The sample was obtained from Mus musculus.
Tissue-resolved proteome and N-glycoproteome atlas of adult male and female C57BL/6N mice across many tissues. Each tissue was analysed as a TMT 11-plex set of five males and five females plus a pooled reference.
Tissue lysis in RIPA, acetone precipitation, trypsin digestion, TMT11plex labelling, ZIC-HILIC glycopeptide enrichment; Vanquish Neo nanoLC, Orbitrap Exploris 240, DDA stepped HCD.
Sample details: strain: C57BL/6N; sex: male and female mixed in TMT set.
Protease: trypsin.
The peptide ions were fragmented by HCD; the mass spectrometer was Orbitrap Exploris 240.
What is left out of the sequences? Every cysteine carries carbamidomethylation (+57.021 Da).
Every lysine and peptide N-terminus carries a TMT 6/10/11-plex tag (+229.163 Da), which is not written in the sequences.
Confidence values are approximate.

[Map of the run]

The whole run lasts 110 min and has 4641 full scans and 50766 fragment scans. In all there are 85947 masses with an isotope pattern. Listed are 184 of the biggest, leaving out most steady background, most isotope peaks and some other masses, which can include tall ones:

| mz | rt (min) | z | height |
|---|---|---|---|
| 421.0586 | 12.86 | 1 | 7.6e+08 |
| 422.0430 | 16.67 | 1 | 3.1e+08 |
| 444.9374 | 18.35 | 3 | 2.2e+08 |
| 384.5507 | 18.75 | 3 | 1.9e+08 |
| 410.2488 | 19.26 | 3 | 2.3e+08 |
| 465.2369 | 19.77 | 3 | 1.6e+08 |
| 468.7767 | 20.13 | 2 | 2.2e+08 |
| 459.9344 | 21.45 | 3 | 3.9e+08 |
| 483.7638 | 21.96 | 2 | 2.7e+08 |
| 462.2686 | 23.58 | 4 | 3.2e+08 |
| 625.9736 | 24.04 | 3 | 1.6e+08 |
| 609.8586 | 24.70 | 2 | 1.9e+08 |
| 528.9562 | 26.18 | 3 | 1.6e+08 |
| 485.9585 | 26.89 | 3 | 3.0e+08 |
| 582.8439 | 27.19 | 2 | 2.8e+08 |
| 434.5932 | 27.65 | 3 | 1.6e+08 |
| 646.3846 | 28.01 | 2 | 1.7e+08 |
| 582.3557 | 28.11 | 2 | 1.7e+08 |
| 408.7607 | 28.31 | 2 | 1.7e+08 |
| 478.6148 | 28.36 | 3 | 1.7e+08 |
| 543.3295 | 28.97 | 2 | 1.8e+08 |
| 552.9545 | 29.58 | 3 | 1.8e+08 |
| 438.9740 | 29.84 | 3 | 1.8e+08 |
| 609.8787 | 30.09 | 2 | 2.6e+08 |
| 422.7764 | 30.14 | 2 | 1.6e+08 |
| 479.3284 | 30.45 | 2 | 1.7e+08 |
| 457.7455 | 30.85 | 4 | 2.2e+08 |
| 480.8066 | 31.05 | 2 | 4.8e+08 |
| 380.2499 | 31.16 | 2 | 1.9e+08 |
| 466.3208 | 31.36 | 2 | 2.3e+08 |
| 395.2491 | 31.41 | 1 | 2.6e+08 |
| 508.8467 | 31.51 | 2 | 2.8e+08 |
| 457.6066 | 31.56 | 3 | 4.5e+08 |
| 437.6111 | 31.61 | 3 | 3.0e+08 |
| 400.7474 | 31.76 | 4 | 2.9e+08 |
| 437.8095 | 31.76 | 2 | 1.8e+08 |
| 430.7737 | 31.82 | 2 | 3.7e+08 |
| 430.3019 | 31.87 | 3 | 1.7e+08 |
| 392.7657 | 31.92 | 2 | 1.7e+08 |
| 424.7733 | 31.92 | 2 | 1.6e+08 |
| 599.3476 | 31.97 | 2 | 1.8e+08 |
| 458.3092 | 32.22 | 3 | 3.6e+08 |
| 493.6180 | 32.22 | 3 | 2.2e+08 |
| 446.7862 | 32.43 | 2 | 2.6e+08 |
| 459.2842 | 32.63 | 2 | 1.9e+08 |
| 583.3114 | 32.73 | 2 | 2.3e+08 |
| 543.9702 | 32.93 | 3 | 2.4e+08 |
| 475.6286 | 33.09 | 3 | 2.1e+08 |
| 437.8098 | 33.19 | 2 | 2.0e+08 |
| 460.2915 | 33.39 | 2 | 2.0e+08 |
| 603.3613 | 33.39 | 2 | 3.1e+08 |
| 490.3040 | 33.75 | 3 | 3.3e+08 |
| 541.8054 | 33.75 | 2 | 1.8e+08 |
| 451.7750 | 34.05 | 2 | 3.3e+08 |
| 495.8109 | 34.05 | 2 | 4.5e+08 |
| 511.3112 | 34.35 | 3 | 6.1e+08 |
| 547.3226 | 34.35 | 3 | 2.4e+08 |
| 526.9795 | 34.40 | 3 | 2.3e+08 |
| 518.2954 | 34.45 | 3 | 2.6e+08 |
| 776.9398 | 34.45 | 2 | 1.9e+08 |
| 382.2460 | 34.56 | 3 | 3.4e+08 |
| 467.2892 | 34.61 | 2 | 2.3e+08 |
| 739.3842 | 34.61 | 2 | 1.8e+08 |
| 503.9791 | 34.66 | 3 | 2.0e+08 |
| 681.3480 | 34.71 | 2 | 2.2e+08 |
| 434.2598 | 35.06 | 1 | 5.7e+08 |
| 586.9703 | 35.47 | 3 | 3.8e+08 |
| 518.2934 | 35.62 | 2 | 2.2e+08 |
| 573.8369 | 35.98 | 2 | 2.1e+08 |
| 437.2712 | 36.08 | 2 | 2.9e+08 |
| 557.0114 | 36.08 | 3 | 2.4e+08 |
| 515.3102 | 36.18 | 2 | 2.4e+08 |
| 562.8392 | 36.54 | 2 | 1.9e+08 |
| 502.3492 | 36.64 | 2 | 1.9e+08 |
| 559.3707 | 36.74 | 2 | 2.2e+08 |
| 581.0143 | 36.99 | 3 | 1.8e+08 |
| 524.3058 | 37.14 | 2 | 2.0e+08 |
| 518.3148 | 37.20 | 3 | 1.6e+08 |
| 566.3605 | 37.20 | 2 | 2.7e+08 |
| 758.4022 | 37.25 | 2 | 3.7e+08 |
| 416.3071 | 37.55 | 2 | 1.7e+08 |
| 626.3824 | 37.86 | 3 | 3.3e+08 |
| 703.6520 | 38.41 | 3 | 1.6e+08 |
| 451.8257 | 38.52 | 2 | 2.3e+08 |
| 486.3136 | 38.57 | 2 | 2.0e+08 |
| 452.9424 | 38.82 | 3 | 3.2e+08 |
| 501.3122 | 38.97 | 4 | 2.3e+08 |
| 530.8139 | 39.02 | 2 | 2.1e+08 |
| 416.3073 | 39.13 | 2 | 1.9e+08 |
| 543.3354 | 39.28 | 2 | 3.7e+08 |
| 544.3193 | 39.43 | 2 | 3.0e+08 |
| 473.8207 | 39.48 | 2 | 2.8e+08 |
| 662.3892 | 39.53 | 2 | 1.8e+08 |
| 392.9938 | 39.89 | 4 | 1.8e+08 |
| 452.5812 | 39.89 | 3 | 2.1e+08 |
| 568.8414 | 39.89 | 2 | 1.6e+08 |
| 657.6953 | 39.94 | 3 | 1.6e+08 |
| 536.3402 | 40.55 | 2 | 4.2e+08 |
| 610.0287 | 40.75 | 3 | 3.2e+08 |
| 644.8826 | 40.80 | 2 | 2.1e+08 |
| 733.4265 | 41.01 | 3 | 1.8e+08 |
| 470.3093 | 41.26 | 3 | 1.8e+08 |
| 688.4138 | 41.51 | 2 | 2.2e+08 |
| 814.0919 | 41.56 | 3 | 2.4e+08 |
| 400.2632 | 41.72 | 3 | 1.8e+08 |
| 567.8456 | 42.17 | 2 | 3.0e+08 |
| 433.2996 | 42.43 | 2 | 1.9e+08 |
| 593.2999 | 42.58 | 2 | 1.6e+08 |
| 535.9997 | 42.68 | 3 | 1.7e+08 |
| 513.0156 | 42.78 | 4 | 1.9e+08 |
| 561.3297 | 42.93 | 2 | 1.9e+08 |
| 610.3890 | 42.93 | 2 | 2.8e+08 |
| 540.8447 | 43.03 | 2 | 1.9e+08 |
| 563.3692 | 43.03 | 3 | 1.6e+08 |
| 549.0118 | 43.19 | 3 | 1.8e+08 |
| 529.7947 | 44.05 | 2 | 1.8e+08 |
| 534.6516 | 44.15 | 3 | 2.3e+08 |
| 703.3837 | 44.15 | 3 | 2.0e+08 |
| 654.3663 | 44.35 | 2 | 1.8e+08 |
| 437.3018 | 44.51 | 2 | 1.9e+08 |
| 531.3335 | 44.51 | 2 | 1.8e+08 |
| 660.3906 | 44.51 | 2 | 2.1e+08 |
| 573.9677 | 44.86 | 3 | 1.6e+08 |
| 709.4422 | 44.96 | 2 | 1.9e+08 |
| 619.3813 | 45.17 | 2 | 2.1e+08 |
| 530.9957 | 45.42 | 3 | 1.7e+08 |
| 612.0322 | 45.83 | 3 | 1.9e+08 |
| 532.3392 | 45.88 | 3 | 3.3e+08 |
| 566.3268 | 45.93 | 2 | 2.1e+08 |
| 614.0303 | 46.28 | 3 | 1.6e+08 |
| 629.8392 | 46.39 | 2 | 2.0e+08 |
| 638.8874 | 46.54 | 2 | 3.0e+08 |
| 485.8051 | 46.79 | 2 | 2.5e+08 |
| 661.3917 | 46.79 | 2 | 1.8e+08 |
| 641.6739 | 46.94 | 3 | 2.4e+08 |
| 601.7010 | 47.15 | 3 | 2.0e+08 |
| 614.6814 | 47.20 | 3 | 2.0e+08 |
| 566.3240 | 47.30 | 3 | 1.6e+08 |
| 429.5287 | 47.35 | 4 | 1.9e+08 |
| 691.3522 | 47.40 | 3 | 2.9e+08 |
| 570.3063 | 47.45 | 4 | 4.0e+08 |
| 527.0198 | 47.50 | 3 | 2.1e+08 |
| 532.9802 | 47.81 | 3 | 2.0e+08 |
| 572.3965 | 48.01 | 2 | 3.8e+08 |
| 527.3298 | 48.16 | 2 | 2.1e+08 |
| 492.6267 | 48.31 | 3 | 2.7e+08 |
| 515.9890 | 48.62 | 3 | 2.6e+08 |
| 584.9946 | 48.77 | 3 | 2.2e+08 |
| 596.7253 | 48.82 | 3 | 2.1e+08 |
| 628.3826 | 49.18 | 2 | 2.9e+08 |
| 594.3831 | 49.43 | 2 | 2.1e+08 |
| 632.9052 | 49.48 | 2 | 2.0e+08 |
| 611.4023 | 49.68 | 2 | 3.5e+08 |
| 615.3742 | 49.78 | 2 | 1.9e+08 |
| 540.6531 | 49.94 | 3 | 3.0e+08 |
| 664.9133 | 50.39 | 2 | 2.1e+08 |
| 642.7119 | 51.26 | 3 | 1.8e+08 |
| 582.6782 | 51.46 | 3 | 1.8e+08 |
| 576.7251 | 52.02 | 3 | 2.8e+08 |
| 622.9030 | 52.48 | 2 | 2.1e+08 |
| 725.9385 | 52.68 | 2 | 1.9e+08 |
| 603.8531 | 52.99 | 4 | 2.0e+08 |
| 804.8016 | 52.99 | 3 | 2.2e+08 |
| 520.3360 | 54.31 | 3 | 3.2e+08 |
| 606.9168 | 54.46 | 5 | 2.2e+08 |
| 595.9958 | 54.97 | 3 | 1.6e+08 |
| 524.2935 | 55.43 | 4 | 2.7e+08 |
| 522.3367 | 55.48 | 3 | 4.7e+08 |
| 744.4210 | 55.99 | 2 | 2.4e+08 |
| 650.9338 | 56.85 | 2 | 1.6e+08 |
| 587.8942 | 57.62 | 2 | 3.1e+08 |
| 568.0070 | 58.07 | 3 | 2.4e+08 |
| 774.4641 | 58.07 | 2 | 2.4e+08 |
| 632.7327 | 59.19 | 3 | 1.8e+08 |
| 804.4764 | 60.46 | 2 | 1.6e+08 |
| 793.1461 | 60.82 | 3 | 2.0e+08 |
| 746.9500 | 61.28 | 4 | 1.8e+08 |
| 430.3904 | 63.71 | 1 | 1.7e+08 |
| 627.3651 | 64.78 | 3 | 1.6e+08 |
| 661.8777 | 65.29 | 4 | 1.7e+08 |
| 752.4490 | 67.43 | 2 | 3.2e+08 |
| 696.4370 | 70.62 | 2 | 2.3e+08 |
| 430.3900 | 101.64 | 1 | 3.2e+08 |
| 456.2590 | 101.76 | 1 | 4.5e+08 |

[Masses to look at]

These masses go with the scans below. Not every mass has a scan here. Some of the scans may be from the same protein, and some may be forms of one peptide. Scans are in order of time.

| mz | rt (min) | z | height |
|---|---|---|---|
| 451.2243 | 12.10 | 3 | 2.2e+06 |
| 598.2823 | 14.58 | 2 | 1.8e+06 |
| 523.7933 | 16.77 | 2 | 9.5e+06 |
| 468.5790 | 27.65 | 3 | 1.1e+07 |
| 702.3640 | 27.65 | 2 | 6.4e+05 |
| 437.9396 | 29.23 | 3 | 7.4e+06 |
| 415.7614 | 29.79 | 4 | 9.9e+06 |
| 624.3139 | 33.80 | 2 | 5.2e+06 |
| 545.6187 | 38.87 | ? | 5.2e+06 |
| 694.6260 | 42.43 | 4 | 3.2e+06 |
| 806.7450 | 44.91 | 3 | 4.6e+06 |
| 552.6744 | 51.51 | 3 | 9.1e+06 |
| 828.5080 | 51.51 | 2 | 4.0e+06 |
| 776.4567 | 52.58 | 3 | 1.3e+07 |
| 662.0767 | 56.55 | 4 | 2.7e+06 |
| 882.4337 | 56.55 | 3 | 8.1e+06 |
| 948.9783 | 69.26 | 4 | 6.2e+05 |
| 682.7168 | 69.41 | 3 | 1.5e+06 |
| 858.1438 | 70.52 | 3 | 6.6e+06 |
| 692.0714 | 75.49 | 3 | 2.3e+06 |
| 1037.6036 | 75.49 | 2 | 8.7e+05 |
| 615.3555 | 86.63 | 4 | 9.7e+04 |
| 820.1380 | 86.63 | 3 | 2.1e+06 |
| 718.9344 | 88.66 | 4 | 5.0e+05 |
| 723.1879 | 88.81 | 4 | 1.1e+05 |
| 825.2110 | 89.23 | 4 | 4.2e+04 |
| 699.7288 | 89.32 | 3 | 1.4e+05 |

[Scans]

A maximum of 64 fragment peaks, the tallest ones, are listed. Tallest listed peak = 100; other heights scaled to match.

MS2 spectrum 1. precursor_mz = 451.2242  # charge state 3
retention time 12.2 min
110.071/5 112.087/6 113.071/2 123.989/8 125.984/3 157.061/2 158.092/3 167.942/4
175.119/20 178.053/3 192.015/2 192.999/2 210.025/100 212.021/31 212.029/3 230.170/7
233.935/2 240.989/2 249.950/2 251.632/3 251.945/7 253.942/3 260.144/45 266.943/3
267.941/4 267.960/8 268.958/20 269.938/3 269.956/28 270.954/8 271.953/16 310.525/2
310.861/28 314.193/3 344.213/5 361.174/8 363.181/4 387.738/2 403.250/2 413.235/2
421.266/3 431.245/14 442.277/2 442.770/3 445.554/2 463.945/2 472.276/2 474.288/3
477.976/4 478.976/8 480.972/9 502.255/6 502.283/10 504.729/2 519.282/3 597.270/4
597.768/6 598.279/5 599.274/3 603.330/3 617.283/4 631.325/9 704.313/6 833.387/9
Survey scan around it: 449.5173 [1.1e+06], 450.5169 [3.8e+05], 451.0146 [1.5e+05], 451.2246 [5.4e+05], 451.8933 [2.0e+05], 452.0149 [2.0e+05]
Putative peptide: NSAESDGMRR
Confidence: confident, 99%
From: Xaa-Pro aminopeptidase 1 (Xpnpep1, Q6P1B1)
Peaks accounted for: 175.119 [y1+] | 519.282 [y4+] | 260.144 [y4++] | 361.174 [y6++] | 504.729 [y9++] | 344.213 [b1+] | 431.245 [b2+] | 502.283 [b3+] | 631.325 [b4+] | 833.387 [b6+] | 158.092 [y1-NH3+] | 314.193 [y2-NH3+] | 502.255 [y4-NH3+] | 251.632 [y4-NH3++] | 617.283 [y5-NH3+] | 704.313 [y6-NH3+] | 413.235 [b2-H2O+] | 403.250 [a2+] | 474.288 [a3+] | 603.330 [a4+] | 112.087 [immonium R-NH3] | 230.170 [cleaved tag]

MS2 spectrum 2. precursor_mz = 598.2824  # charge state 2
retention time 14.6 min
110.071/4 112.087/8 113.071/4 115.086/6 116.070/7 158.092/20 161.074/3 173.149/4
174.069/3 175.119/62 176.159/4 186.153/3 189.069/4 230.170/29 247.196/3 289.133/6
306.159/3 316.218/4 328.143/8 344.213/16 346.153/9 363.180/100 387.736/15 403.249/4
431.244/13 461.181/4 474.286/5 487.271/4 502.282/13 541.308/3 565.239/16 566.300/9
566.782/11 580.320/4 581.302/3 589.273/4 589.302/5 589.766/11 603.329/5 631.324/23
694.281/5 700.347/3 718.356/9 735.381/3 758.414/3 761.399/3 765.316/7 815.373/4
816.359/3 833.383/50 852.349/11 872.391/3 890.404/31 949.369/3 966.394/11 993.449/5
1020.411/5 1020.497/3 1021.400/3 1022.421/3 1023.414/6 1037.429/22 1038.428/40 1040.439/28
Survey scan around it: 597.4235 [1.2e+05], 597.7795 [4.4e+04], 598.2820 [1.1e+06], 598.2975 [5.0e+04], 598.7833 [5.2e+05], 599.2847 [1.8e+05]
Relative to scan 1, the neutral mass is about 156.10 Da lighter. Shared peaks include that scan's b1+, b2+, b3+, b4+, b6+ and y1+. Shifted by that mass: that scan's y4+ to 363.180 (y3+ here).
Putative peptide: NSAESDGMR
Confidence: confident, 99%
From: Xaa-Pro aminopeptidase 1 (Xpnpep1, Q6P1B1)
Peaks accounted for: 175.119 [y1+] | 306.159 [y2+] | 363.180 [y3+] | 565.239 [y5+] | 694.281 [y6+] | 765.316 [y7+] | 852.349 [y8+] | 344.213 [b1+] | 431.244 [b2+] | 502.282 [b3+] | 631.324 [b4+] | 718.356 [b5+] | 833.383 [b6+] | 890.404 [b7+] | 158.092 [y1-NH3+] | 289.133 [y2-NH3+] | 346.153 [y3-NH3+] | 461.181 [y4-NH3+] | 700.347 [b5-H2O+] | 815.373 [b6-H2O+] | 816.359 [b6-NH3+] | 872.391 [b7-H2O+] | 316.218 [a1+] | 403.249 [a2+] | 474.286 [a3+] | 603.329 [a4+] | 589.273 [p-H2O++] | 589.766 [p-NH3++] | 161.074 [int(GM-CO)] | 189.069 [int(GM)] | 112.087 [immonium R-NH3] | 230.170 [cleaved tag]

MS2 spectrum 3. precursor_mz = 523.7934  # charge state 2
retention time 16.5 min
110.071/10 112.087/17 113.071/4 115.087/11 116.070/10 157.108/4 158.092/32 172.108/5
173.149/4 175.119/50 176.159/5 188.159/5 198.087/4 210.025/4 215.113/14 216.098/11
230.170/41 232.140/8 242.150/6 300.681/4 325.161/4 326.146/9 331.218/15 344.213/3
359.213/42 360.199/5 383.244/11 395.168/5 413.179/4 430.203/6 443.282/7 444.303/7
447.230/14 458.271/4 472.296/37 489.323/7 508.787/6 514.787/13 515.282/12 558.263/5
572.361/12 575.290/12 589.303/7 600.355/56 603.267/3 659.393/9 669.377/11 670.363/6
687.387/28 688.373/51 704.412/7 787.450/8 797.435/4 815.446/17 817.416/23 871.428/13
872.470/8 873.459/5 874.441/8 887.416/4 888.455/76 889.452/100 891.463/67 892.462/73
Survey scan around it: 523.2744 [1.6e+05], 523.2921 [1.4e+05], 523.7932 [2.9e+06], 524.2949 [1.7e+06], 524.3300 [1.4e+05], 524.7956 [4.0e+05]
Putative peptide: ELQSQGR
Confidence: confident, 99%
From: Xaa-Pro aminopeptidase 1 (Xpnpep1, Q6P1B1)
Peaks accounted for: 175.119 [y1+] | 232.140 [y2+] | 360.199 [y3+] | 447.230 [y4+] | 575.290 [y5+] | 688.373 [y6+] | 359.213 [b1+] | 472.296 [b2+] | 600.355 [b3+] | 687.387 [b4+] | 815.446 [b5+] | 872.470 [b6+] | 157.108 [y1-H2O+] | 158.092 [y1-NH3+] | 215.113 [y2-NH3+] | 430.203 [y4-NH3+] | 558.263 [y5-NH3+] | 669.377 [b4-H2O+] | 670.363 [b4-NH3+] | 797.435 [b5-H2O+] | 331.218 [a1+] | 444.303 [a2+] | 572.361 [a3+] | 659.393 [a4+] | 787.450 [a5+] | 514.787 [p-H2O++] | 515.282 [p-NH3++] | 198.087 [int(QS-H2O)] | 216.098 [int(QS)] | 242.150 [int(LQ)] | 112.087 [immonium R-NH3] | 230.170 [cleaved tag]

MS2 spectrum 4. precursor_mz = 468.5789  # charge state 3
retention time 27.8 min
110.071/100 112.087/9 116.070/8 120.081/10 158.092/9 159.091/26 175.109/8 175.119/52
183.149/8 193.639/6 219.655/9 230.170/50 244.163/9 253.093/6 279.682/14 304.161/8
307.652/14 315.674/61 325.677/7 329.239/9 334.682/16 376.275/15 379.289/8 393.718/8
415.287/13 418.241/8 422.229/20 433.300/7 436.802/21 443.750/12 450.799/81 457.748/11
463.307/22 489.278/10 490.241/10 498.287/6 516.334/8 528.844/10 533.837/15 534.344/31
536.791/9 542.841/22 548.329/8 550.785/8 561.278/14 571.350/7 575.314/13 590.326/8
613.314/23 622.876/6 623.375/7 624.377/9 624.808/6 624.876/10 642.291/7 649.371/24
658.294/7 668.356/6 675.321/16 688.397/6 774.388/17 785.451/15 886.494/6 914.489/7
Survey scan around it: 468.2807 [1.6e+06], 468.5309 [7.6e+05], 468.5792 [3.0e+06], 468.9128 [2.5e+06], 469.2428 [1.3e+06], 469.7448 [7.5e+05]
Putative peptide: REDVNAWER
Confidence: confident, 99%
From: Alpha-aminoadipic semialdehyde synthase, mitochondrial (Aass, Q99K67)
Peaks accounted for: 175.119 [y1+] | 304.161 [y2+] | 490.241 [y3+] | 561.278 [y4+] | 675.321 [y5+] | 774.388 [y6+] | 193.639 [b1++] | 315.674 [b3++] | 422.229 [b5++] | 914.489 [b6+] | 457.748 [b6++] | 550.785 [b7++] | 158.092 [y1-NH3+] | 658.294 [y5-NH3+] | 498.287 [b2-NH3+] | 613.314 [b3-NH3+] | 886.494 [a6+] | 112.087 [immonium R-NH3] | 159.091 [immonium W] | 230.170 [cleaved tag]

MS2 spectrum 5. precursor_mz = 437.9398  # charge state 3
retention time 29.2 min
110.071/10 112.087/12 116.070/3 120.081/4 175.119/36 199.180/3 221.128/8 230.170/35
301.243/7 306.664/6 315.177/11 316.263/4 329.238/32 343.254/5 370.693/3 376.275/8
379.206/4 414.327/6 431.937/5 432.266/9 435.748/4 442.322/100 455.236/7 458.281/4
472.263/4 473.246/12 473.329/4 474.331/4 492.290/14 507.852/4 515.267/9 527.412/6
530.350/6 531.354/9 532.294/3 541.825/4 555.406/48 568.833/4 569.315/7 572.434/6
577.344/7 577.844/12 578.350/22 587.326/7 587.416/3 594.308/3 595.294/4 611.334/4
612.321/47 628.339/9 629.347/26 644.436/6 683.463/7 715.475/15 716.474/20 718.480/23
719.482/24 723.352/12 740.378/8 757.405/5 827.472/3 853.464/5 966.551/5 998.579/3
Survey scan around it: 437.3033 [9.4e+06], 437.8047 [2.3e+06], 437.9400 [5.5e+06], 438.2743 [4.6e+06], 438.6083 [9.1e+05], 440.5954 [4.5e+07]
Putative peptide: VLIQPSNRR
Confidence: confident, 99%
From: Alpha-aminoadipic semialdehyde synthase, mitochondrial (Aass, Q99K67)
Peaks accounted for: 175.119 [y1+] | 532.294 [y4+] | 629.347 [y5+] | 315.177 [y5++] | 757.405 [y6+] | 379.206 [y6++] | 435.748 [y7++] | 492.290 [y8++] | 329.238 [b1+] | 442.322 [b2+] | 555.406 [b3+] | 683.463 [b4+] | 515.267 [y4-NH3+] | 611.334 [y5-H2O+] | 612.321 [y5-NH3+] | 306.664 [y5-NH3++] | 740.378 [y6-NH3+] | 370.693 [y6-NH3++] | 853.464 [y7-NH3+] | 966.551 [y8-NH3+] | 301.243 [a1+] | 414.327 [a2+] | 527.412 [a3+] | 431.937 [p-H2O+++] | 432.266 [p-NH3+++] | 455.236 [int(PSNR)] | 112.087 [immonium R-NH3] | 230.170 [cleaved tag]

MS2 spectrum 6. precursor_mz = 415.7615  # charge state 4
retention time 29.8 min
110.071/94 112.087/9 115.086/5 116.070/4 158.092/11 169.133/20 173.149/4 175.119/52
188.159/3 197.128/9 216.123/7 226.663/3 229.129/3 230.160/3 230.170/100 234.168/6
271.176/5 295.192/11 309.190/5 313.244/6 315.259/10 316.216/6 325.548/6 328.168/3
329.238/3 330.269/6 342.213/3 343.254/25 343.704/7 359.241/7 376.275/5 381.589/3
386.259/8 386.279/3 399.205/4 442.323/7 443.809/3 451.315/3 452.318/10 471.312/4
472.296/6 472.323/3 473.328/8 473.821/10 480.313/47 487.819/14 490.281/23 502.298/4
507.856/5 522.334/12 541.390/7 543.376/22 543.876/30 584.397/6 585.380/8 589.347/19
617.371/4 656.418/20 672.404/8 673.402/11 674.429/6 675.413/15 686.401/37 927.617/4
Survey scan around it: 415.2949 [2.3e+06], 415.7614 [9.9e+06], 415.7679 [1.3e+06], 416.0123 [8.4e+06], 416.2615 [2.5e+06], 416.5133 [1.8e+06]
Putative peptide: LHHKPVMALR
Confidence: confident, 99%
From: Alpha-aminoadipic semialdehyde synthase, mitochondrial (Aass, Q99K67)
Peaks accounted for: 175.119 [y1+] | 359.241 [y3+] | 490.281 [y4+] | 589.347 [y5+] | 686.401 [y6+] | 343.704 [y6++] | 522.334 [y7++] | 343.254 [b1+] | 480.313 [b2+] | 617.371 [b3+] | 309.190 [b3++] | 487.819 [b4++] | 325.548 [b4+++] | 158.092 [y1-NH3+] | 271.176 [y2-NH3+] | 342.213 [y3-NH3+] | 315.259 [a1+] | 452.318 [a2+] | 169.133 [int(PV-CO)] | 197.128 [int(PV)] | 328.168 [int(PVM)] | 399.205 [int(PVMA)] | 110.071 [immonium H] | 112.087 [immonium R-NH3] | 230.170 [cleaved tag]

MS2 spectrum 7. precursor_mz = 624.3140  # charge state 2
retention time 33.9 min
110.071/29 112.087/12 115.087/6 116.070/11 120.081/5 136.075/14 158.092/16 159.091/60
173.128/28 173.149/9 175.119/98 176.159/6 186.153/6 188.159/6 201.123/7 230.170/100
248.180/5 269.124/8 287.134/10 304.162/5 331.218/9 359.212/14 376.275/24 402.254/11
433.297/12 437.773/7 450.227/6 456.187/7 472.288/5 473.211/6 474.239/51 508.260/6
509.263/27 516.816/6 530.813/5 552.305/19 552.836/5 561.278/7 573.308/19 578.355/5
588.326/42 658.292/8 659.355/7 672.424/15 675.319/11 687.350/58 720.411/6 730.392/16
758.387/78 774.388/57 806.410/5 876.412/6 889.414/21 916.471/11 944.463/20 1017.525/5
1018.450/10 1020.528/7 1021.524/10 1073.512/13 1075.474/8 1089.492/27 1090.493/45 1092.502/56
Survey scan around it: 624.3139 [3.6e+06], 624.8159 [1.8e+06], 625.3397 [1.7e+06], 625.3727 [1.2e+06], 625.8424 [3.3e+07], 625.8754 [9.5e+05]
Relative to scan 4, this peptide measures about 156.10 Da lighter. Shared peaks include that scan's y1+, y2+, y4+, y5+ and y6+. Moved by the same mass: that scan's b6+ to 758.387 (b5+ here).
Putative peptide: EDVNAWER
Confidence: confident, 99%
From: Alpha-aminoadipic semialdehyde synthase, mitochondrial (Aass, Q99K67)
Peaks accounted for: 175.119 [y1+] | 304.162 [y2+] | 561.278 [y4+] | 675.319 [y5+] | 774.388 [y6+] | 889.414 [y7+] | 359.212 [b1+] | 474.239 [b2+] | 573.308 [b3+] | 687.350 [b4+] | 758.387 [b5+] | 944.463 [b6+] | 1073.512 [b7+] | 158.092 [y1-NH3+] | 287.134 [y2-NH3+] | 473.211 [y3-NH3+] | 658.292 [y5-NH3+] | 331.218 [a1+] | 659.355 [a4+] | 730.392 [a5+] | 916.471 [a6+] | 112.087 [immonium R-NH3] | 159.091 [immonium W] | 230.170 [cleaved tag]

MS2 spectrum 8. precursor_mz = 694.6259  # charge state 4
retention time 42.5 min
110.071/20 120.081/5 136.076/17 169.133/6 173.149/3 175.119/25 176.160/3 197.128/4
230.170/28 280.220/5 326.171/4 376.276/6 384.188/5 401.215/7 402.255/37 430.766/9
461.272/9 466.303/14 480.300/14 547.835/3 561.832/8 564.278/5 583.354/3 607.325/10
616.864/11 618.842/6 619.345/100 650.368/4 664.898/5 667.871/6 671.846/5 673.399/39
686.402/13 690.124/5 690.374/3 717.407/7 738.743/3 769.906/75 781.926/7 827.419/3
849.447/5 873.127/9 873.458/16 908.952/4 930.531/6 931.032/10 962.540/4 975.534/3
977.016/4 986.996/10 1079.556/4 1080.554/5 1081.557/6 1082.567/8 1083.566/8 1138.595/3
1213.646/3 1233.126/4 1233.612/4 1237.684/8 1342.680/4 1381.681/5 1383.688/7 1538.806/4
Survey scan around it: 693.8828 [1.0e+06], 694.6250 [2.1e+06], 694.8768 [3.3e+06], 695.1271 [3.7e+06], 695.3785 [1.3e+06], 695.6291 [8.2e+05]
Putative peptide: KTDGVYDPVEYEKYPER
Confidence: confident, 99%
From: Alpha-aminoadipic semialdehyde synthase, mitochondrial (Aass, Q99K67)
Peaks accounted for: 175.119 [y1+] | 401.215 [y3+] | 564.278 [y4+] | 461.272 [y5++] | 1213.646 [y7+] | 607.325 [y7++] | 1342.680 [y8+] | 671.846 [y8++] | 1538.806 [y10+] | 769.906 [y10++] | 827.419 [y11++] | 908.952 [y12++] | 986.996 [y14++] | 402.255 [b3++] | 430.766 [b4++] | 480.300 [b5++] | 561.832 [b6++] | 1237.684 [b7+] | 619.345 [b7++] | 667.871 [b8++] | 717.407 [b9++] | 781.926 [b10++] | 384.188 [y3-NH3+] | 690.124 [p-H2O++++] | 690.374 [p-NH3++++] | 169.133 [int(PV-CO)] | 197.128 [int(PV)] | 326.171 [int(PVE)] | 650.368 [int(YEK)] | 975.534 [int(PVEYEK)] | 136.076 [immonium Y] | 230.170 [cleaved tag]

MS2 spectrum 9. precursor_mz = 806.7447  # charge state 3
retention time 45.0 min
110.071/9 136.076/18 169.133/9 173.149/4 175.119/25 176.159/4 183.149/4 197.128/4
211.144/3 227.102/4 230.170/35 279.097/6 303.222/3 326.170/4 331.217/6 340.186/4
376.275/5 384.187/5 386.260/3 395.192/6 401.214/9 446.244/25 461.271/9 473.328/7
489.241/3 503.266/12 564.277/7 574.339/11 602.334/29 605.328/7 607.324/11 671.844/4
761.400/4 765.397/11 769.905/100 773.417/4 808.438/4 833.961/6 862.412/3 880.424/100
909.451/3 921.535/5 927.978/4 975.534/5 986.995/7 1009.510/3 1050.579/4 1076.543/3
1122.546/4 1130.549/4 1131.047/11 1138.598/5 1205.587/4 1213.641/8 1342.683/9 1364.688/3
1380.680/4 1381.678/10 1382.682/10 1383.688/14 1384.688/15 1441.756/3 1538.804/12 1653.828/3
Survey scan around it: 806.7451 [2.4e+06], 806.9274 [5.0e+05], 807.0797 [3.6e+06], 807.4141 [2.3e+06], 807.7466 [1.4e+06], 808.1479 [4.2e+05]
Relative to scan 8, this peptide measures about 357.26 Da lighter. Recurring here: that scan's y5++, y7+, y7++, y8+, y8++, y10+, y10++ and y14++. Moved by the same mass: that scan's b7+ to 880.424 (b6+ here).
Putative peptide: TDGVYDPVEYEKYPER
Confidence: confident, 99%
From: Alpha-aminoadipic semialdehyde synthase, mitochondrial (Aass, Q99K67)
Peaks accounted for: 175.119 [y1+] | 401.214 [y3+] | 564.277 [y4+] | 921.535 [y5+] | 461.271 [y5++] | 1050.579 [y6+] | 1213.641 [y7+] | 607.324 [y7++] | 1342.683 [y8+] | 671.844 [y8++] | 1441.756 [y9+] | 1538.804 [y10+] | 769.905 [y10++] | 1653.828 [y11+] | 986.995 [y14++] | 331.217 [b1+] | 446.244 [b2+] | 503.266 [b3+] | 602.334 [b4+] | 765.397 [b5+] | 880.424 [b6+] | 1076.543 [b8+] | 1205.587 [b9+] | 927.978 [b12++] | 1009.510 [b13++] | 384.187 [y3-NH3+] | 862.412 [b6-H2O+] | 303.222 [a1+] | 574.339 [a4+] | 169.133 [int(PV-CO)] | 197.128 [int(PV)] | 227.102 [int(PE)] | 279.097 [int(YD)] | 326.170 [int(PVE)] | 975.534 [int(PVEYEK)] | 136.076 [immonium Y] | 230.170 [cleaved tag]

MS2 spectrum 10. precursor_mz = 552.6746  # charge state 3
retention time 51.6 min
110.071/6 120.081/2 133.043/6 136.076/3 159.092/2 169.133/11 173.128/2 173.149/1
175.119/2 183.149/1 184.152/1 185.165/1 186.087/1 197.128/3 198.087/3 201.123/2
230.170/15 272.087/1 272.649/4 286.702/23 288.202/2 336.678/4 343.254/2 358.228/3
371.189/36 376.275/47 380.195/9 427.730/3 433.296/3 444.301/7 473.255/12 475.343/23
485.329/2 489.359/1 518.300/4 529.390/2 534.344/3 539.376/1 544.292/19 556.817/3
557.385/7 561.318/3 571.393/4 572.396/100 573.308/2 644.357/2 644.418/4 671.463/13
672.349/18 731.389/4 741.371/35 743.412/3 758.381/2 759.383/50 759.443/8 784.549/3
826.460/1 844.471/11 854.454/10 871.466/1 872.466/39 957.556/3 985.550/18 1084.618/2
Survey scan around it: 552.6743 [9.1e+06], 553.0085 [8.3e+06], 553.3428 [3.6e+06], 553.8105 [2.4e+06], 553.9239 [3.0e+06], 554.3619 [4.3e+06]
Putative peptide: QDAQSLLVPVK
Confidence: confident, 99%
From: Alpha-aminoadipic semialdehyde synthase, mitochondrial (Aass, Q99K67)
Peaks accounted for: 376.275 [y1+] | 475.343 [y2+] | 572.396 [y3+] | 286.702 [y3++] | 671.463 [y4+] | 784.549 [y5+] | 358.228 [b1+] | 473.255 [b2+] | 544.292 [b3+] | 672.349 [b4+] | 759.383 [b5+] | 872.466 [b6+] | 985.550 [b7+] | 1084.618 [b8+] | 741.371 [b5-H2O+] | 854.454 [b6-H2O+] | 644.357 [a4+] | 731.389 [a5+] | 844.471 [a6+] | 957.556 [a7+] | 169.133 [int(VP-CO)] | 173.128 [int(SL-CO)] | 197.128 [int(VP)] | 201.123 [int(SL)] | 230.170 [cleaved tag]

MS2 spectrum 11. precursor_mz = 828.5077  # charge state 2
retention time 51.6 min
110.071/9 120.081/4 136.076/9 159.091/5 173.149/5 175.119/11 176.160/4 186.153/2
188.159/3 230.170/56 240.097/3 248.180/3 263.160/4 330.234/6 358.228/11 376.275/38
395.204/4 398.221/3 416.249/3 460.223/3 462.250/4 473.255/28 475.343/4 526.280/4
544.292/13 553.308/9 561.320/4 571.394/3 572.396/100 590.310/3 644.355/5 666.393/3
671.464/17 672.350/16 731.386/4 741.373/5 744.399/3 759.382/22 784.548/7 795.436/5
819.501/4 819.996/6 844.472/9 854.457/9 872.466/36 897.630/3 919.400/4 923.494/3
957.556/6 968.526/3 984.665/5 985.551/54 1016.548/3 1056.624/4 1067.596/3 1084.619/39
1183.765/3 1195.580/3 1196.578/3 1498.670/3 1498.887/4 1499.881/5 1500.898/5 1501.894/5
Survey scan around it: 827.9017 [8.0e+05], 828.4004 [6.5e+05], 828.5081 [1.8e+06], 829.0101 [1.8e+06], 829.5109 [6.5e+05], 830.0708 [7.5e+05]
Same neutral mass as scan 10, in a different charge state and at about the same time. The peaks in common include that scan's b6+, b7+, b8+, y1+, y2+, y3+, y4+ and y5+.
Putative peptide: QDAQSLLVPVK
Confidence: confident, 99%
From: Alpha-aminoadipic semialdehyde synthase, mitochondrial (Aass, Q99K67)
Peaks accounted for: 376.275 [y1+] | 475.343 [y2+] | 572.396 [y3+] | 671.464 [y4+] | 784.548 [y5+] | 897.630 [y6+] | 984.665 [y7+] | 1183.765 [y9+] | 358.228 [b1+] | 473.255 [b2+] | 544.292 [b3+] | 672.350 [b4+] | 759.382 [b5+] | 872.466 [b6+] | 985.551 [b7+] | 1084.619 [b8+] | 526.280 [b3-H2O+] | 741.373 [b5-H2O+] | 854.457 [b6-H2O+] | 968.526 [b7-NH3+] | 1067.596 [b8-NH3+] | 330.234 [a1+] | 644.355 [a4+] | 731.386 [a5+] | 844.472 [a6+] | 957.556 [a7+] | 1056.624 [a8+] | 819.501 [p-H2O++] | 819.996 [p-NH3++] | 230.170 [cleaved tag]

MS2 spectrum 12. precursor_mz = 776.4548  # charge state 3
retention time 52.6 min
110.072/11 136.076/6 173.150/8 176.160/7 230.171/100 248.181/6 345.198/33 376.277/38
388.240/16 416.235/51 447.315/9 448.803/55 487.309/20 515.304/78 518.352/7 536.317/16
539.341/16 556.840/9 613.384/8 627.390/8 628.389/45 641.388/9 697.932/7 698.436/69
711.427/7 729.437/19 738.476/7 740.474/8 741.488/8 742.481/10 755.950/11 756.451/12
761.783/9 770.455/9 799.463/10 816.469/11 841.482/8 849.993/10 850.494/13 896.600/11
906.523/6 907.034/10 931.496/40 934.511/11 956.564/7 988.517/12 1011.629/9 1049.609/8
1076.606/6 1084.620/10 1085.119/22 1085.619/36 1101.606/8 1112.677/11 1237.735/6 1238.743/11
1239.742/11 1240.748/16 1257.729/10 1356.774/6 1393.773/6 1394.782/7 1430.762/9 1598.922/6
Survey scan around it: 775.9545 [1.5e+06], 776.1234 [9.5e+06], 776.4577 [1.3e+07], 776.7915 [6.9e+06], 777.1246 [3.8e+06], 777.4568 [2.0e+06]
Putative peptide: DAVITSN[+0.9840]GLLTDKYK selected as M+1
Confidence: fairly confident, 90%
From: Alpha-aminoadipic semialdehyde synthase, mitochondrial (Aass, Q99K67)
Peaks accounted for: 376.277 [y1+] | 539.341 [y2+] | 896.600 [y3+] | 448.803 [y3++] | 1011.629 [y4+] | 1112.677 [y5+] | 556.840 [y5++] | 613.384 [y6++] | 698.436 [y8++] | 755.950 [y9++] | 799.463 [y10++] | 849.993 [y11++] | 345.198 [b1+] | 416.235 [b2+] | 515.304 [b3+] | 628.389 [b4+] | 729.437 [b5+] | 816.469 [b6+] | 931.496 [b7+] | 988.517 [b8+] | 1101.606 [b9+] | 1430.762 [b12+] | 841.482 [y11-NH3++] | 711.427 [b5-H2O+] | 388.240 [a2+] | 487.309 [a3+] | 770.455 [p-NH3+++] | 136.076 [immonium Y] | 230.171 [cleaved tag] | 756.451 [y9++ isotope] | 850.494 [y11++ isotope]

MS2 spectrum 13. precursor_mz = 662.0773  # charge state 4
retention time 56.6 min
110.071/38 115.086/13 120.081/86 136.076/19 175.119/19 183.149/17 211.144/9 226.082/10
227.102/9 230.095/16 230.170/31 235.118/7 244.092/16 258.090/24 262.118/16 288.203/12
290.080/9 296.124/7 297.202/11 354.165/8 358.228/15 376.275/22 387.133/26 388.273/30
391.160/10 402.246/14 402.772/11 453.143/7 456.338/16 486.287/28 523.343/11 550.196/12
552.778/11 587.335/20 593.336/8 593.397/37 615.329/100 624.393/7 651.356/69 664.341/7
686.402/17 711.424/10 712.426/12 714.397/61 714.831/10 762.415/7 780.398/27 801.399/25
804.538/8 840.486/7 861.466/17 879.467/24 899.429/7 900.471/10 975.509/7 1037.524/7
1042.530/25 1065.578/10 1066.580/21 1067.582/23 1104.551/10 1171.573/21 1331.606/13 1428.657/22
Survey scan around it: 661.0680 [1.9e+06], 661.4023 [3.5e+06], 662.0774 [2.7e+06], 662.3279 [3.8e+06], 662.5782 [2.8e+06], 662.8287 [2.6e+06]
Putative peptide: GAQEVFNELPCEYVEPHELR
Confidence: confident, 99%
From: Alpha-aminoadipic semialdehyde synthase, mitochondrial (Aass, Q99K67)
Peaks accounted for: 175.119 [y1+] | 288.203 [y2+] | 651.356 [y5+] | 780.398 [y6+] | 879.467 [y7+] | 1042.530 [y8+] | 1171.573 [y9+] | 1331.606 [y10+] | 1428.657 [y11+] | 714.831 [y11++] | 358.228 [b2+] | 486.287 [b3+] | 615.329 [b4+] | 714.397 [b5+] | 861.466 [b6+] | 975.509 [b7+] | 1104.551 [b8+] | 587.335 [a4+] | 686.402 [a5+] | 183.149 [int(LP-CO)] | 211.144 [int(LP)] | 226.082 [int(NE-H2O)] | 227.102 [int(EP)] | 230.095 [int(PC-CO)] | 235.118 [int(PH)] | 244.092 [int(NE)] | 258.090 [int(PC)] | 262.118 [int(FN)] | 290.080 [int(CE)] | 387.133 [int(PCE)] | 391.160 [int(FNE)] | 453.143 [int(CEY)] | 550.196 [int(PCEY)] | 110.071 [immonium H] | 120.081 [immonium F] | 136.076 [immonium Y] | 230.170 [cleaved tag]

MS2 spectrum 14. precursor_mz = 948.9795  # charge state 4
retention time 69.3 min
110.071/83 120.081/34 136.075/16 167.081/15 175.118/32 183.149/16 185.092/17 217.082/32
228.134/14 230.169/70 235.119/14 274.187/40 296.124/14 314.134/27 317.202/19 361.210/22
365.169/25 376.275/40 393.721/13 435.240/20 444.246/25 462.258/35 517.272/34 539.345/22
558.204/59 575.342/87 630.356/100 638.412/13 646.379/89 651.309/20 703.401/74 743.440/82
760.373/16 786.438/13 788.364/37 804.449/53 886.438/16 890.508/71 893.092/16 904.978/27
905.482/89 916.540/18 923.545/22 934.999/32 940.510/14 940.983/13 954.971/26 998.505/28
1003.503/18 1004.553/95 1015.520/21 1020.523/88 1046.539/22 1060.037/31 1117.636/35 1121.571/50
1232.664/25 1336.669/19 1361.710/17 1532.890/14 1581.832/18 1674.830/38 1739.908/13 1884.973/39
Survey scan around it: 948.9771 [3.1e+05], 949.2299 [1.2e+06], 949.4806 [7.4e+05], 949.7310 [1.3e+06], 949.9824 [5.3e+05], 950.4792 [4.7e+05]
Putative peptide: MTIAGTTDTPTDVTHHPIPSEEDINFILNEVR
Confidence: confident, 99%
From: Glycerol-3-phosphate dehydrogenase, mitochondrial (Gpd2, Q64521)
Peaks accounted for: 175.118 [y1+] | 274.187 [y2+] | 517.272 [y4+] | 630.356 [y5+] | 743.440 [y6+] | 890.508 [y7+] | 1004.553 [y8+] | 1117.636 [y9+] | 1232.664 [y10+] | 1361.710 [y11+] | 1674.830 [y14+] | 1884.973 [y16+] | 1336.669 [y23++] | 361.210 [b1+] | 462.258 [b2+] | 575.342 [b3+] | 646.379 [b4+] | 703.401 [b5+] | 804.449 [b6+] | 1020.523 [b8+] | 1121.571 [b9+] | 886.438 [b15++] | 954.971 [b16++] | 1003.503 [b17++] | 1060.037 [b18++] | 444.246 [b2-H2O+] | 786.438 [b6-H2O+] | 167.081 [int(PS-H2O)] | 185.092 [int(PS)] | 217.082 [int(TD)] | 228.134 [int(IN)] | 235.119 [int(HP)] | 296.124 [int(DTP-H2O)] | 314.134 [int(DTP)] | 558.204 [int(PSEED)] | 651.309 [int(PTDVTH)] | 110.071 [immonium H] | 120.081 [immonium F] | 230.169 [cleaved tag]

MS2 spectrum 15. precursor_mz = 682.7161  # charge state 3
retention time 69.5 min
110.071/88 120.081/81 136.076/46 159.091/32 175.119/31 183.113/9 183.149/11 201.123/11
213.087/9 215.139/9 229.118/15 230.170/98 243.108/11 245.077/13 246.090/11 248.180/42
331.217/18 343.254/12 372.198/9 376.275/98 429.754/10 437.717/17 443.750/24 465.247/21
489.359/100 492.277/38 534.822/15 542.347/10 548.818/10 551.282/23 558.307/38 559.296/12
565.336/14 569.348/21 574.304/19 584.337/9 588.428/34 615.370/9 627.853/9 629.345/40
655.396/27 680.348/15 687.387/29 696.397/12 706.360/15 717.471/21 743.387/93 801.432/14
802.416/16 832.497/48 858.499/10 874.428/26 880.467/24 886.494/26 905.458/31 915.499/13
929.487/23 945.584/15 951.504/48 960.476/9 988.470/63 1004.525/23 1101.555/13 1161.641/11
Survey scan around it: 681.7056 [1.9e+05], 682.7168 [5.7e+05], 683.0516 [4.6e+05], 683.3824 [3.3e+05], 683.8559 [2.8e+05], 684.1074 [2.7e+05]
Putative peptide: AQEANMNLLDEVLK
Confidence: confident, 99%
From: Alpha-aminoadipic semialdehyde synthase, mitochondrial (Aass, Q99K67)
Peaks accounted for: 376.275 [y1+] | 489.359 [y2+] | 588.428 [y3+] | 717.471 [y4+] | 832.497 [y5+] | 945.584 [y6+] | 558.307 [b3+] | 629.345 [b4+] | 743.387 [b5+] | 874.428 [b6+] | 988.470 [b7+] | 1101.555 [b8+] | 960.476 [a7+] | 230.170 [cleaved tag]
Probably co-isolated: ENTLNQLVGAAFGAAGQR, charge 3, m/z 682.70; its peaks: 175.119 [y1+] | 559.296 [y6+] | 574.304 [b3+] | 687.387 [b4+] | 706.360 [y7+] | 801.432 [b5+] | 905.458 [y10+] | 929.487 [b6+] | 1004.525 [y11+]

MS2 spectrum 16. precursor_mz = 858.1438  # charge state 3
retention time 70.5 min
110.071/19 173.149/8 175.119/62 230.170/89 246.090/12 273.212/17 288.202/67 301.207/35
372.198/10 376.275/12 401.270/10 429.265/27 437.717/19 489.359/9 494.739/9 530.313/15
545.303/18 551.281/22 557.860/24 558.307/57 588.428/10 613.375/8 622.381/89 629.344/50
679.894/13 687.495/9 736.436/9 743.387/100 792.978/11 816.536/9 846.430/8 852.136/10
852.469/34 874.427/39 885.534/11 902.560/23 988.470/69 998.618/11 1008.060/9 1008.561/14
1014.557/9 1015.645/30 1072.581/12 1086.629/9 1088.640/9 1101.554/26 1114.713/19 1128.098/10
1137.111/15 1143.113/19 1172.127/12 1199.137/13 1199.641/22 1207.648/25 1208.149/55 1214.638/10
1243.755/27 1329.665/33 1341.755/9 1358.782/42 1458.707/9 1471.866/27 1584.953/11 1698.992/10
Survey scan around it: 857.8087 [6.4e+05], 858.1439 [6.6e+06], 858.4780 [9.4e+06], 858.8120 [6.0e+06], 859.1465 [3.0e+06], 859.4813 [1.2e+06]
Relative to scan 15, this peptide measures about 526.28 Da heavier. The peaks in common include that scan's b3+, b4+, b5+, b6+, b7+ and b8+. Moved by the same mass: that scan's y1+ to 902.560 (y5+ here), y2+ to 1015.645 (y6+ here), y3+ to 1114.713 (y7+ here), y4+ to 1243.755 (y8+ here), y5+ to 1358.782 (y9+ here).
Putative peptide: AQEANMNLLDEVLKQEIR
Confidence: confident, 99%
From: Alpha-aminoadipic semialdehyde synthase, mitochondrial (Aass, Q99K67)
Peaks accounted for: 175.119 [y1+] | 288.202 [y2+] | 545.303 [y4+] | 902.560 [y5+] | 1015.645 [y6+] | 1114.713 [y7+] | 557.860 [y7++] | 1243.755 [y8+] | 622.381 [y8++] | 1358.782 [y9+] | 679.894 [y9++] | 1471.866 [y10+] | 736.436 [y10++] | 1584.953 [y11+] | 792.978 [y11++] | 1698.992 [y12+] | 1008.060 [y15++] | 1072.581 [y16++] | 301.207 [b1+] | 429.265 [b2+] | 558.307 [b3+] | 629.344 [b4+] | 743.387 [b5+] | 874.427 [b6+] | 988.470 [b7+] | 1101.554 [b8+] | 1214.638 [b9+] | 1329.665 [b10+] | 1458.707 [b11+] | 1014.557 [b14++] | 1143.113 [b16++] | 885.534 [y5-NH3+] | 998.618 [y6-NH3+] | 613.375 [y8-H2O++] | 1341.755 [y9-NH3+] | 1128.098 [y17-NH3++] | 273.212 [a1+] | 401.270 [a2+] | 530.313 [a3+] | 846.430 [a6+] | 852.136 [p-H2O+++] | 852.469 [p-NH3+++] | 246.090 [int(NM)] | 230.170 [cleaved tag] | 1008.561 [y15++ isotope]

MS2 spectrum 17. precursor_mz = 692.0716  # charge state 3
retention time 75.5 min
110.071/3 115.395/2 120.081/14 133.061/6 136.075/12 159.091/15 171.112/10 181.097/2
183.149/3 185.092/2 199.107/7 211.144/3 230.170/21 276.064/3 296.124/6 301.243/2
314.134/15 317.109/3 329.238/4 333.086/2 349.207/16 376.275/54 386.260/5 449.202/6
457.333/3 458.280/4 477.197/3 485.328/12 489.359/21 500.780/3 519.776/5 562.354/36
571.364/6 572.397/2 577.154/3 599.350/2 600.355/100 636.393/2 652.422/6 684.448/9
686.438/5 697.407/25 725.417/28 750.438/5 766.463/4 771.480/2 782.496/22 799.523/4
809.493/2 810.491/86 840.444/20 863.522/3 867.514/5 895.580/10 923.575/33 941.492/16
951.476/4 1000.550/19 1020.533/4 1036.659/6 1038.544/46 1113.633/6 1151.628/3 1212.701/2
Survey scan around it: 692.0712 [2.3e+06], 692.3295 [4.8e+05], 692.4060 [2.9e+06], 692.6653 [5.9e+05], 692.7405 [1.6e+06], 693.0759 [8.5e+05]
Putative peptide: VGVDPLIIPTDYWK
Confidence: confident, 99%
From: Xaa-Pro aminopeptidase 1 (Xpnpep1, Q6P1B1)
Peaks accounted for: 376.275 [y1+] | 562.354 [y2+] | 725.417 [y3+] | 840.444 [y4+] | 941.492 [y5+] | 1038.544 [y6+] | 519.776 [y6++] | 1151.628 [y7+] | 329.238 [b1+] | 386.260 [b2+] | 485.328 [b3+] | 600.355 [b4+] | 697.407 [b5+] | 810.491 [b6+] | 923.575 [b7+] | 1036.659 [b8+] | 1020.533 [y6-H2O+] | 301.243 [a1+] | 457.333 [a3+] | 782.496 [a6+] | 895.580 [a7+] | 171.112 [int(PT-CO)] | 181.097 [int(PT-H2O)] | 183.149 [int(PL-CO)] | 199.107 [int(PT)] | 211.144 [int(PL)] | 296.124 [int(PTD-H2O)] | 314.134 [int(PTD)] | 477.197 [int(PTDY)] | 136.075 [immonium Y] | 159.091 [immonium W] | 230.170 [cleaved tag]

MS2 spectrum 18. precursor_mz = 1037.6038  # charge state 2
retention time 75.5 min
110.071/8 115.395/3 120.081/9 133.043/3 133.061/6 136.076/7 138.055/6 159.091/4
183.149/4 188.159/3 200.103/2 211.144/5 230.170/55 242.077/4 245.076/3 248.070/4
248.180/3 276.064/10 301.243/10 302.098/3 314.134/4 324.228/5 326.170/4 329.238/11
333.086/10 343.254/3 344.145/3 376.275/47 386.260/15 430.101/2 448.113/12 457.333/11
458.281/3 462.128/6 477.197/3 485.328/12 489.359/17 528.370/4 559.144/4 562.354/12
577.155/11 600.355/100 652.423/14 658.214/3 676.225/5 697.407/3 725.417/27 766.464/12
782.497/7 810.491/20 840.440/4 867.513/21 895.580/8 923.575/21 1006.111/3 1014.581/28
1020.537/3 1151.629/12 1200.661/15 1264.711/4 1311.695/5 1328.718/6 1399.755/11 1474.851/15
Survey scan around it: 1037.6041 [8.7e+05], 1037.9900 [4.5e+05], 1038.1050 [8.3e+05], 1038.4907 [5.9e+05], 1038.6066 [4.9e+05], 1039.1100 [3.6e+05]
Same neutral mass as scan 17, in a different charge state and at about the same time. The peaks in common include scan 17's b5+, b6+, b7+, y1+, y2+, y3+, y4+ and y7+.
Putative peptide: VGVDPLIIPTDYWK
Confidence: confident, 99%
From: Xaa-Pro aminopeptidase 1 (Xpnpep1, Q6P1B1)
Peaks accounted for: 376.275 [y1+] | 562.354 [y2+] | 725.417 [y3+] | 840.440 [y4+] | 1151.629 [y7+] | 1264.711 [y8+] | 1474.851 [y10+] | 329.238 [b1+] | 386.260 [b2+] | 485.328 [b3+] | 600.355 [b4+] | 697.407 [b5+] | 810.491 [b6+] | 923.575 [b7+] | 1020.537 [y6-H2O+] | 301.243 [a1+] | 457.333 [a3+] | 782.497 [a6+] | 895.580 [a7+] | 183.149 [int(PL-CO)] | 211.144 [int(PL)] | 314.134 [int(PTD)] | 324.228 [int(PLI)] | 326.170 [int(DPL)] | 477.197 [int(PTDY)] | 136.076 [immonium Y] | 159.091 [immonium W] | 230.170 [cleaved tag]

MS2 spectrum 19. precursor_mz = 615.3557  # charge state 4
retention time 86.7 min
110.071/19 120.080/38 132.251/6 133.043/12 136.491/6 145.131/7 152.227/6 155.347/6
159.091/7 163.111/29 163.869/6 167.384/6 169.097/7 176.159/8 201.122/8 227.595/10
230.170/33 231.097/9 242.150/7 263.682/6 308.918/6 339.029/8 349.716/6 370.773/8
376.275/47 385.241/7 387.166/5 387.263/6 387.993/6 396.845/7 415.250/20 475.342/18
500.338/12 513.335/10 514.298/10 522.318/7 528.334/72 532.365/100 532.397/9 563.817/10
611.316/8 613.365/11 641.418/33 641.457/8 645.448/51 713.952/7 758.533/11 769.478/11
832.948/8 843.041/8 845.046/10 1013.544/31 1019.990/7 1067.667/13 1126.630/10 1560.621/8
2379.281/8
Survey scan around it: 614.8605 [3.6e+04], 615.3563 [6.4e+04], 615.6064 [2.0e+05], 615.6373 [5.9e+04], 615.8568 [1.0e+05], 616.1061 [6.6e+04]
Putative peptide: AGGILQEDITEACLILGVK
Confidence: confident, 99%
From: Alpha-aminoadipic semialdehyde synthase, mitochondrial (Aass, Q99K67)
Peaks accounted for: 376.275 [y1+] | 475.342 [y2+] | 532.365 [y3+] | 645.448 [y4+] | 758.533 [y5+] | 415.250 [b3+] | 528.334 [b4+] | 641.418 [b5+] | 769.478 [b6+] | 1013.544 [b8+] | 1126.630 [b9+] | 500.338 [a4+] | 231.097 [int(TE)] | 242.150 [int(LQ)] | 133.043 [immonium C(cam)] | 230.170 [cleaved tag]

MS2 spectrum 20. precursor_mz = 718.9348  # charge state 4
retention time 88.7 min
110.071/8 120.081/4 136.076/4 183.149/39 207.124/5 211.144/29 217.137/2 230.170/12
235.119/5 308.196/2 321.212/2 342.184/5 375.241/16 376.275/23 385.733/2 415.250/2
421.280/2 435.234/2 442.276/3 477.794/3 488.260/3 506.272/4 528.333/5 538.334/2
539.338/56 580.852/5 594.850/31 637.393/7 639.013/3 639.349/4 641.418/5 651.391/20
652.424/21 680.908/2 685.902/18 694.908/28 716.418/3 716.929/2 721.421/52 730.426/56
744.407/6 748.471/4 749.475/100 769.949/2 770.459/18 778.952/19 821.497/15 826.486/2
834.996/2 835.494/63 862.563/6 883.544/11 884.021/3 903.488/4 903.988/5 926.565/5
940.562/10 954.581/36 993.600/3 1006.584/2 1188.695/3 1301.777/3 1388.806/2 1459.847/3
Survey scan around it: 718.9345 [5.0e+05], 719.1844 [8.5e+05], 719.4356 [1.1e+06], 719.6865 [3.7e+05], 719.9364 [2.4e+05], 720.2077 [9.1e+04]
Putative peptide: ANLLEIAPHLSAPLPIMLPLYK
Confidence: confident, 99%
From: Glycerol-3-phosphate dehydrogenase, mitochondrial (Gpd2, Q64521)
Peaks accounted for: 376.275 [y1+] | 539.338 [y2+] | 652.424 [y3+] | 749.475 [y4+] | 375.241 [y4++] | 862.563 [y5+] | 993.600 [y6+] | 415.250 [b2+] | 528.333 [b3+] | 641.418 [b4+] | 770.459 [b5+] | 883.544 [b6+] | 954.581 [b7+] | 1188.695 [b9+] | 594.850 [b9++] | 1301.777 [b10+] | 651.391 [b10++] | 1388.806 [b11+] | 694.908 [b11++] | 1459.847 [b12+] | 730.426 [b12++] | 778.952 [b13++] | 835.494 [b14++] | 884.021 [b15++] | 940.562 [b16++] | 685.902 [b11-H2O++] | 721.421 [b12-H2O++] | 769.949 [b13-H2O++] | 826.486 [b14-H2O++] | 183.149 [int(PL-CO)] | 207.124 [int(PH-CO)] | 211.144 [int(PL)] | 235.119 [int(PH)] | 308.196 [int(PLP)] | 342.184 [int(PIM)] | 421.280 [int(PLPI)] | 435.234 [int(PHLS)] | 506.272 [int(PHLSA)] | 110.071 [immonium H] | 136.076 [immonium Y] | 230.170 [cleaved tag]

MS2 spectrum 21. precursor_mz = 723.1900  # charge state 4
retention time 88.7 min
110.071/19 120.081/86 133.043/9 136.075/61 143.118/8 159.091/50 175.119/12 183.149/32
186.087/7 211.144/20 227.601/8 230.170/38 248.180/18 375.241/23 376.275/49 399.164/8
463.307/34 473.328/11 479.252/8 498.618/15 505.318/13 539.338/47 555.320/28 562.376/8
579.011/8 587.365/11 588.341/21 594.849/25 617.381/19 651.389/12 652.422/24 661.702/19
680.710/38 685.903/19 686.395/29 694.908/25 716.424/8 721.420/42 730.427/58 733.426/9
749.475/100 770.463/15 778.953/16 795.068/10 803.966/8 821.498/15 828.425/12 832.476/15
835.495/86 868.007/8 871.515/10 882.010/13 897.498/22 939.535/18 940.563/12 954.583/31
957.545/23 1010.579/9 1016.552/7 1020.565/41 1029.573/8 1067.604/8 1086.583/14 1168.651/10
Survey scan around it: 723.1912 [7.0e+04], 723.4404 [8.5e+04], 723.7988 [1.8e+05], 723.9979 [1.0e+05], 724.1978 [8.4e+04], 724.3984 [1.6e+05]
Putative peptide: ANLLEIAPHLSAPLPIM[+15.9949]LPLYK selected as M+1
Confidence: fairly confident, 90%
From: Glycerol-3-phosphate dehydrogenase, mitochondrial (Gpd2, Q64521)
Peaks accounted for: 376.275 [y1+] | 539.338 [y2+] | 652.422 [y3+] | 749.475 [y4+] | 375.241 [y4++] | 770.463 [b5+] | 954.583 [b7+] | 594.849 [b9++] | 651.389 [b10++] | 694.908 [b11++] | 730.427 [b12++] | 778.953 [b13++] | 835.495 [b14++] | 940.563 [b16++] | 685.903 [b11-H2O++] | 686.395 [b11-NH3++] | 721.420 [b12-H2O++] | 183.149 [int(PL-CO)] | 211.144 [int(PL)] | 110.071 [immonium H] | 136.075 [immonium Y] | 230.170 [cleaved tag]

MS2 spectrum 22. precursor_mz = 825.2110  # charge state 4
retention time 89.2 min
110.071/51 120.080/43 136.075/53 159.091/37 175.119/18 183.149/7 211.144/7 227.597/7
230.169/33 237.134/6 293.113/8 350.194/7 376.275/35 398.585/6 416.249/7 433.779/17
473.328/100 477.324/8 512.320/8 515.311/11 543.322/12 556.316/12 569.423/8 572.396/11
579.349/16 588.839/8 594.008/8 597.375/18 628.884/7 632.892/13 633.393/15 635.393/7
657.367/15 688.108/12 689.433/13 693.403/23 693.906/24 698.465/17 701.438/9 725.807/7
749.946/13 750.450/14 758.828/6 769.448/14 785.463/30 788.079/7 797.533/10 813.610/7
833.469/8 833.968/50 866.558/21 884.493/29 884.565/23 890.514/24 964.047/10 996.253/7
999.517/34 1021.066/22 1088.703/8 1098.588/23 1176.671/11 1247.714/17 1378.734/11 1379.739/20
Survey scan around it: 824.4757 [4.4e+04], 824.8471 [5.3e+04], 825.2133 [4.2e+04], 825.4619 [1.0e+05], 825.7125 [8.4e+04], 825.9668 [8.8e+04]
Putative peptide: AHIKDAVALCELFNWLEQEVPK
Confidence: confident, 99%
From: Xaa-Pro aminopeptidase 1 (Xpnpep1, Q6P1B1)
Peaks accounted for: 376.275 [y1+] | 473.328 [y2+] | 572.396 [y3+] | 701.438 [y4+] | 512.320 [b5++] | 597.375 [b7++] | 398.585 [b7+++] | 632.892 [b8++] | 689.433 [b9++] | 769.448 [b10++] | 833.968 [b11++] | 556.316 [b11+++] | 890.514 [b12++] | 594.008 [b12+++] | 964.047 [b13++] | 1021.066 [b14++] | 110.071 [immonium H] | 120.080 [immonium F] | 159.091 [immonium W] | 230.169 [cleaved tag] | 633.393 [b8++ isotope]

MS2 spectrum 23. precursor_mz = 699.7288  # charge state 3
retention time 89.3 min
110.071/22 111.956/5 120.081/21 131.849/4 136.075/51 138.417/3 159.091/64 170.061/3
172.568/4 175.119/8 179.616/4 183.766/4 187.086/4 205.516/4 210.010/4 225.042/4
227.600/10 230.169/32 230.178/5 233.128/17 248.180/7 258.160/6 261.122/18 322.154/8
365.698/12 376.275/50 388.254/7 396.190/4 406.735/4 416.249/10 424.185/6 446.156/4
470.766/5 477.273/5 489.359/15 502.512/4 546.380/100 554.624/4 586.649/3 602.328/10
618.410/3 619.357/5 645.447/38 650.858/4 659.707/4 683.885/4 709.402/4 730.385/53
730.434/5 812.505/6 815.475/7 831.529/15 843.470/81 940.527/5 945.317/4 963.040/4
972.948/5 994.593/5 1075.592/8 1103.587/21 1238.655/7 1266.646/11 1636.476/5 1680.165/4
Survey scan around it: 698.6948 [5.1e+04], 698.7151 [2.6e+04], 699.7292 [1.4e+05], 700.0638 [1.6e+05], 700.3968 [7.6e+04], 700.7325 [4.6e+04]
Putative peptide: WWQLPYYWVGIK
Confidence: confident, 99%
From: Glycerol-3-phosphate dehydrogenase, mitochondrial (Gpd2, Q64521)
Peaks accounted for: 376.275 [y1+] | 489.359 [y2+] | 546.380 [y3+] | 645.447 [y4+] | 831.529 [y5+] | 994.593 [y6+] | 416.249 [b1+] | 602.328 [b2+] | 730.385 [b3+] | 843.470 [b4+] | 940.527 [b5+] | 1103.587 [b6+] | 1266.646 [b7+] | 388.254 [a1+] | 815.475 [a4+] | 1075.592 [a6+] | 1238.655 [a7+] | 233.128 [int(PY-CO)] | 261.122 [int(PY)] | 424.185 [int(PYY)] | 136.075 [immonium Y] | 159.091 [immonium W] | 230.169 [cleaved tag]

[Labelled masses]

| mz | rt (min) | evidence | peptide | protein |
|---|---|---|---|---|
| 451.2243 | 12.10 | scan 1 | NSAESDGMRR | Xpnpep1 |
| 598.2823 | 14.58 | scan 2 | NSAESDGMR | Xpnpep1 |
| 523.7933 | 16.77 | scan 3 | ELQSQGR | Xpnpep1 |
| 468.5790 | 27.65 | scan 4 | REDVNAWER | Aass |
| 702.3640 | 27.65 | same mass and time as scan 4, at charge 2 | REDVNAWER | Aass |
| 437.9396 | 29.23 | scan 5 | VLIQPSNRR | Aass |
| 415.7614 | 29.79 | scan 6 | LHHKPVMALR | Aass |
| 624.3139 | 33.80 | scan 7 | EDVNAWER | Aass |
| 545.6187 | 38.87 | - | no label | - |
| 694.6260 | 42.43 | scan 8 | KTDGVYDPVEYEKYPER | Aass |
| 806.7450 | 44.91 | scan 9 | TDGVYDPVEYEKYPER | Aass |
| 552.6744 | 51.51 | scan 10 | QDAQSLLVPVK | Aass |
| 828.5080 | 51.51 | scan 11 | QDAQSLLVPVK | Aass |
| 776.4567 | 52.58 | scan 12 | DAVITSN[+0.9840]GLLTDKYK selected as M+1 | Aass |
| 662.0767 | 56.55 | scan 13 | GAQEVFNELPCEYVEPHELR | Aass |
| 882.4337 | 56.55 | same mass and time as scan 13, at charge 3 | GAQEVFNELPCEYVEPHELR | Aass |
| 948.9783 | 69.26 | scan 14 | MTIAGTTDTPTDVTHHPIPSEEDINFILNEVR | Gpd2 |
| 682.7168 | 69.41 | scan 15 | AQEANMNLLDEVLK | Aass |
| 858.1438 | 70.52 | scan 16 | AQEANMNLLDEVLKQEIR | Aass |
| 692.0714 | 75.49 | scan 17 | VGVDPLIIPTDYWK | Xpnpep1 |
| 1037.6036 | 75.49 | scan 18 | VGVDPLIIPTDYWK | Xpnpep1 |
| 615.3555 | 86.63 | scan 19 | AGGILQEDITEACLILGVK | Aass |
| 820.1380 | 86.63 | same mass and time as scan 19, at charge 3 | AGGILQEDITEACLILGVK | Aass |
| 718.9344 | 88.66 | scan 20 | ANLLEIAPHLSAPLPIMLPLYK | Gpd2 |
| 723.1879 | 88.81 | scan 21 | ANLLEIAPHLSAPLPIM[+15.9949]LPLYK selected as M+1 | Gpd2 |
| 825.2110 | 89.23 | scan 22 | AHIKDAVALCELFNWLEQEVPK | Xpnpep1 |
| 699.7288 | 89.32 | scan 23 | WWQLPYYWVGIK | Gpd2 |

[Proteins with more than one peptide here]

- Scans 1, 2, 3, 17, 18 and 22: 5 peptides of Xaa-Pro aminopeptidase 1 (Xpnpep1, Q6P1B1). These scans cover residues 117-130, 323-354 and 599-605 of its 623 residues.
- Scans 4, 5, 6, 7, 8, 9, 10, 11, 12, 13, 15, 16 and 19: 12 peptides of Alpha-aminoadipic semialdehyde synthase, mitochondrial (Aass, Q99K67). These scans cover residues 20-38, 57-65, 75-93, 115-132, 230-249, 274-290, 323-333 and 446-460 of its 926 residues.
- Scans 14, 20, 21 and 23: 3 peptides of Glycerol-3-phosphate dehydrogenase, mitochondrial (Gpd2, Q64521). These scans cover residues 145-178 and 349-380 of its 727 residues.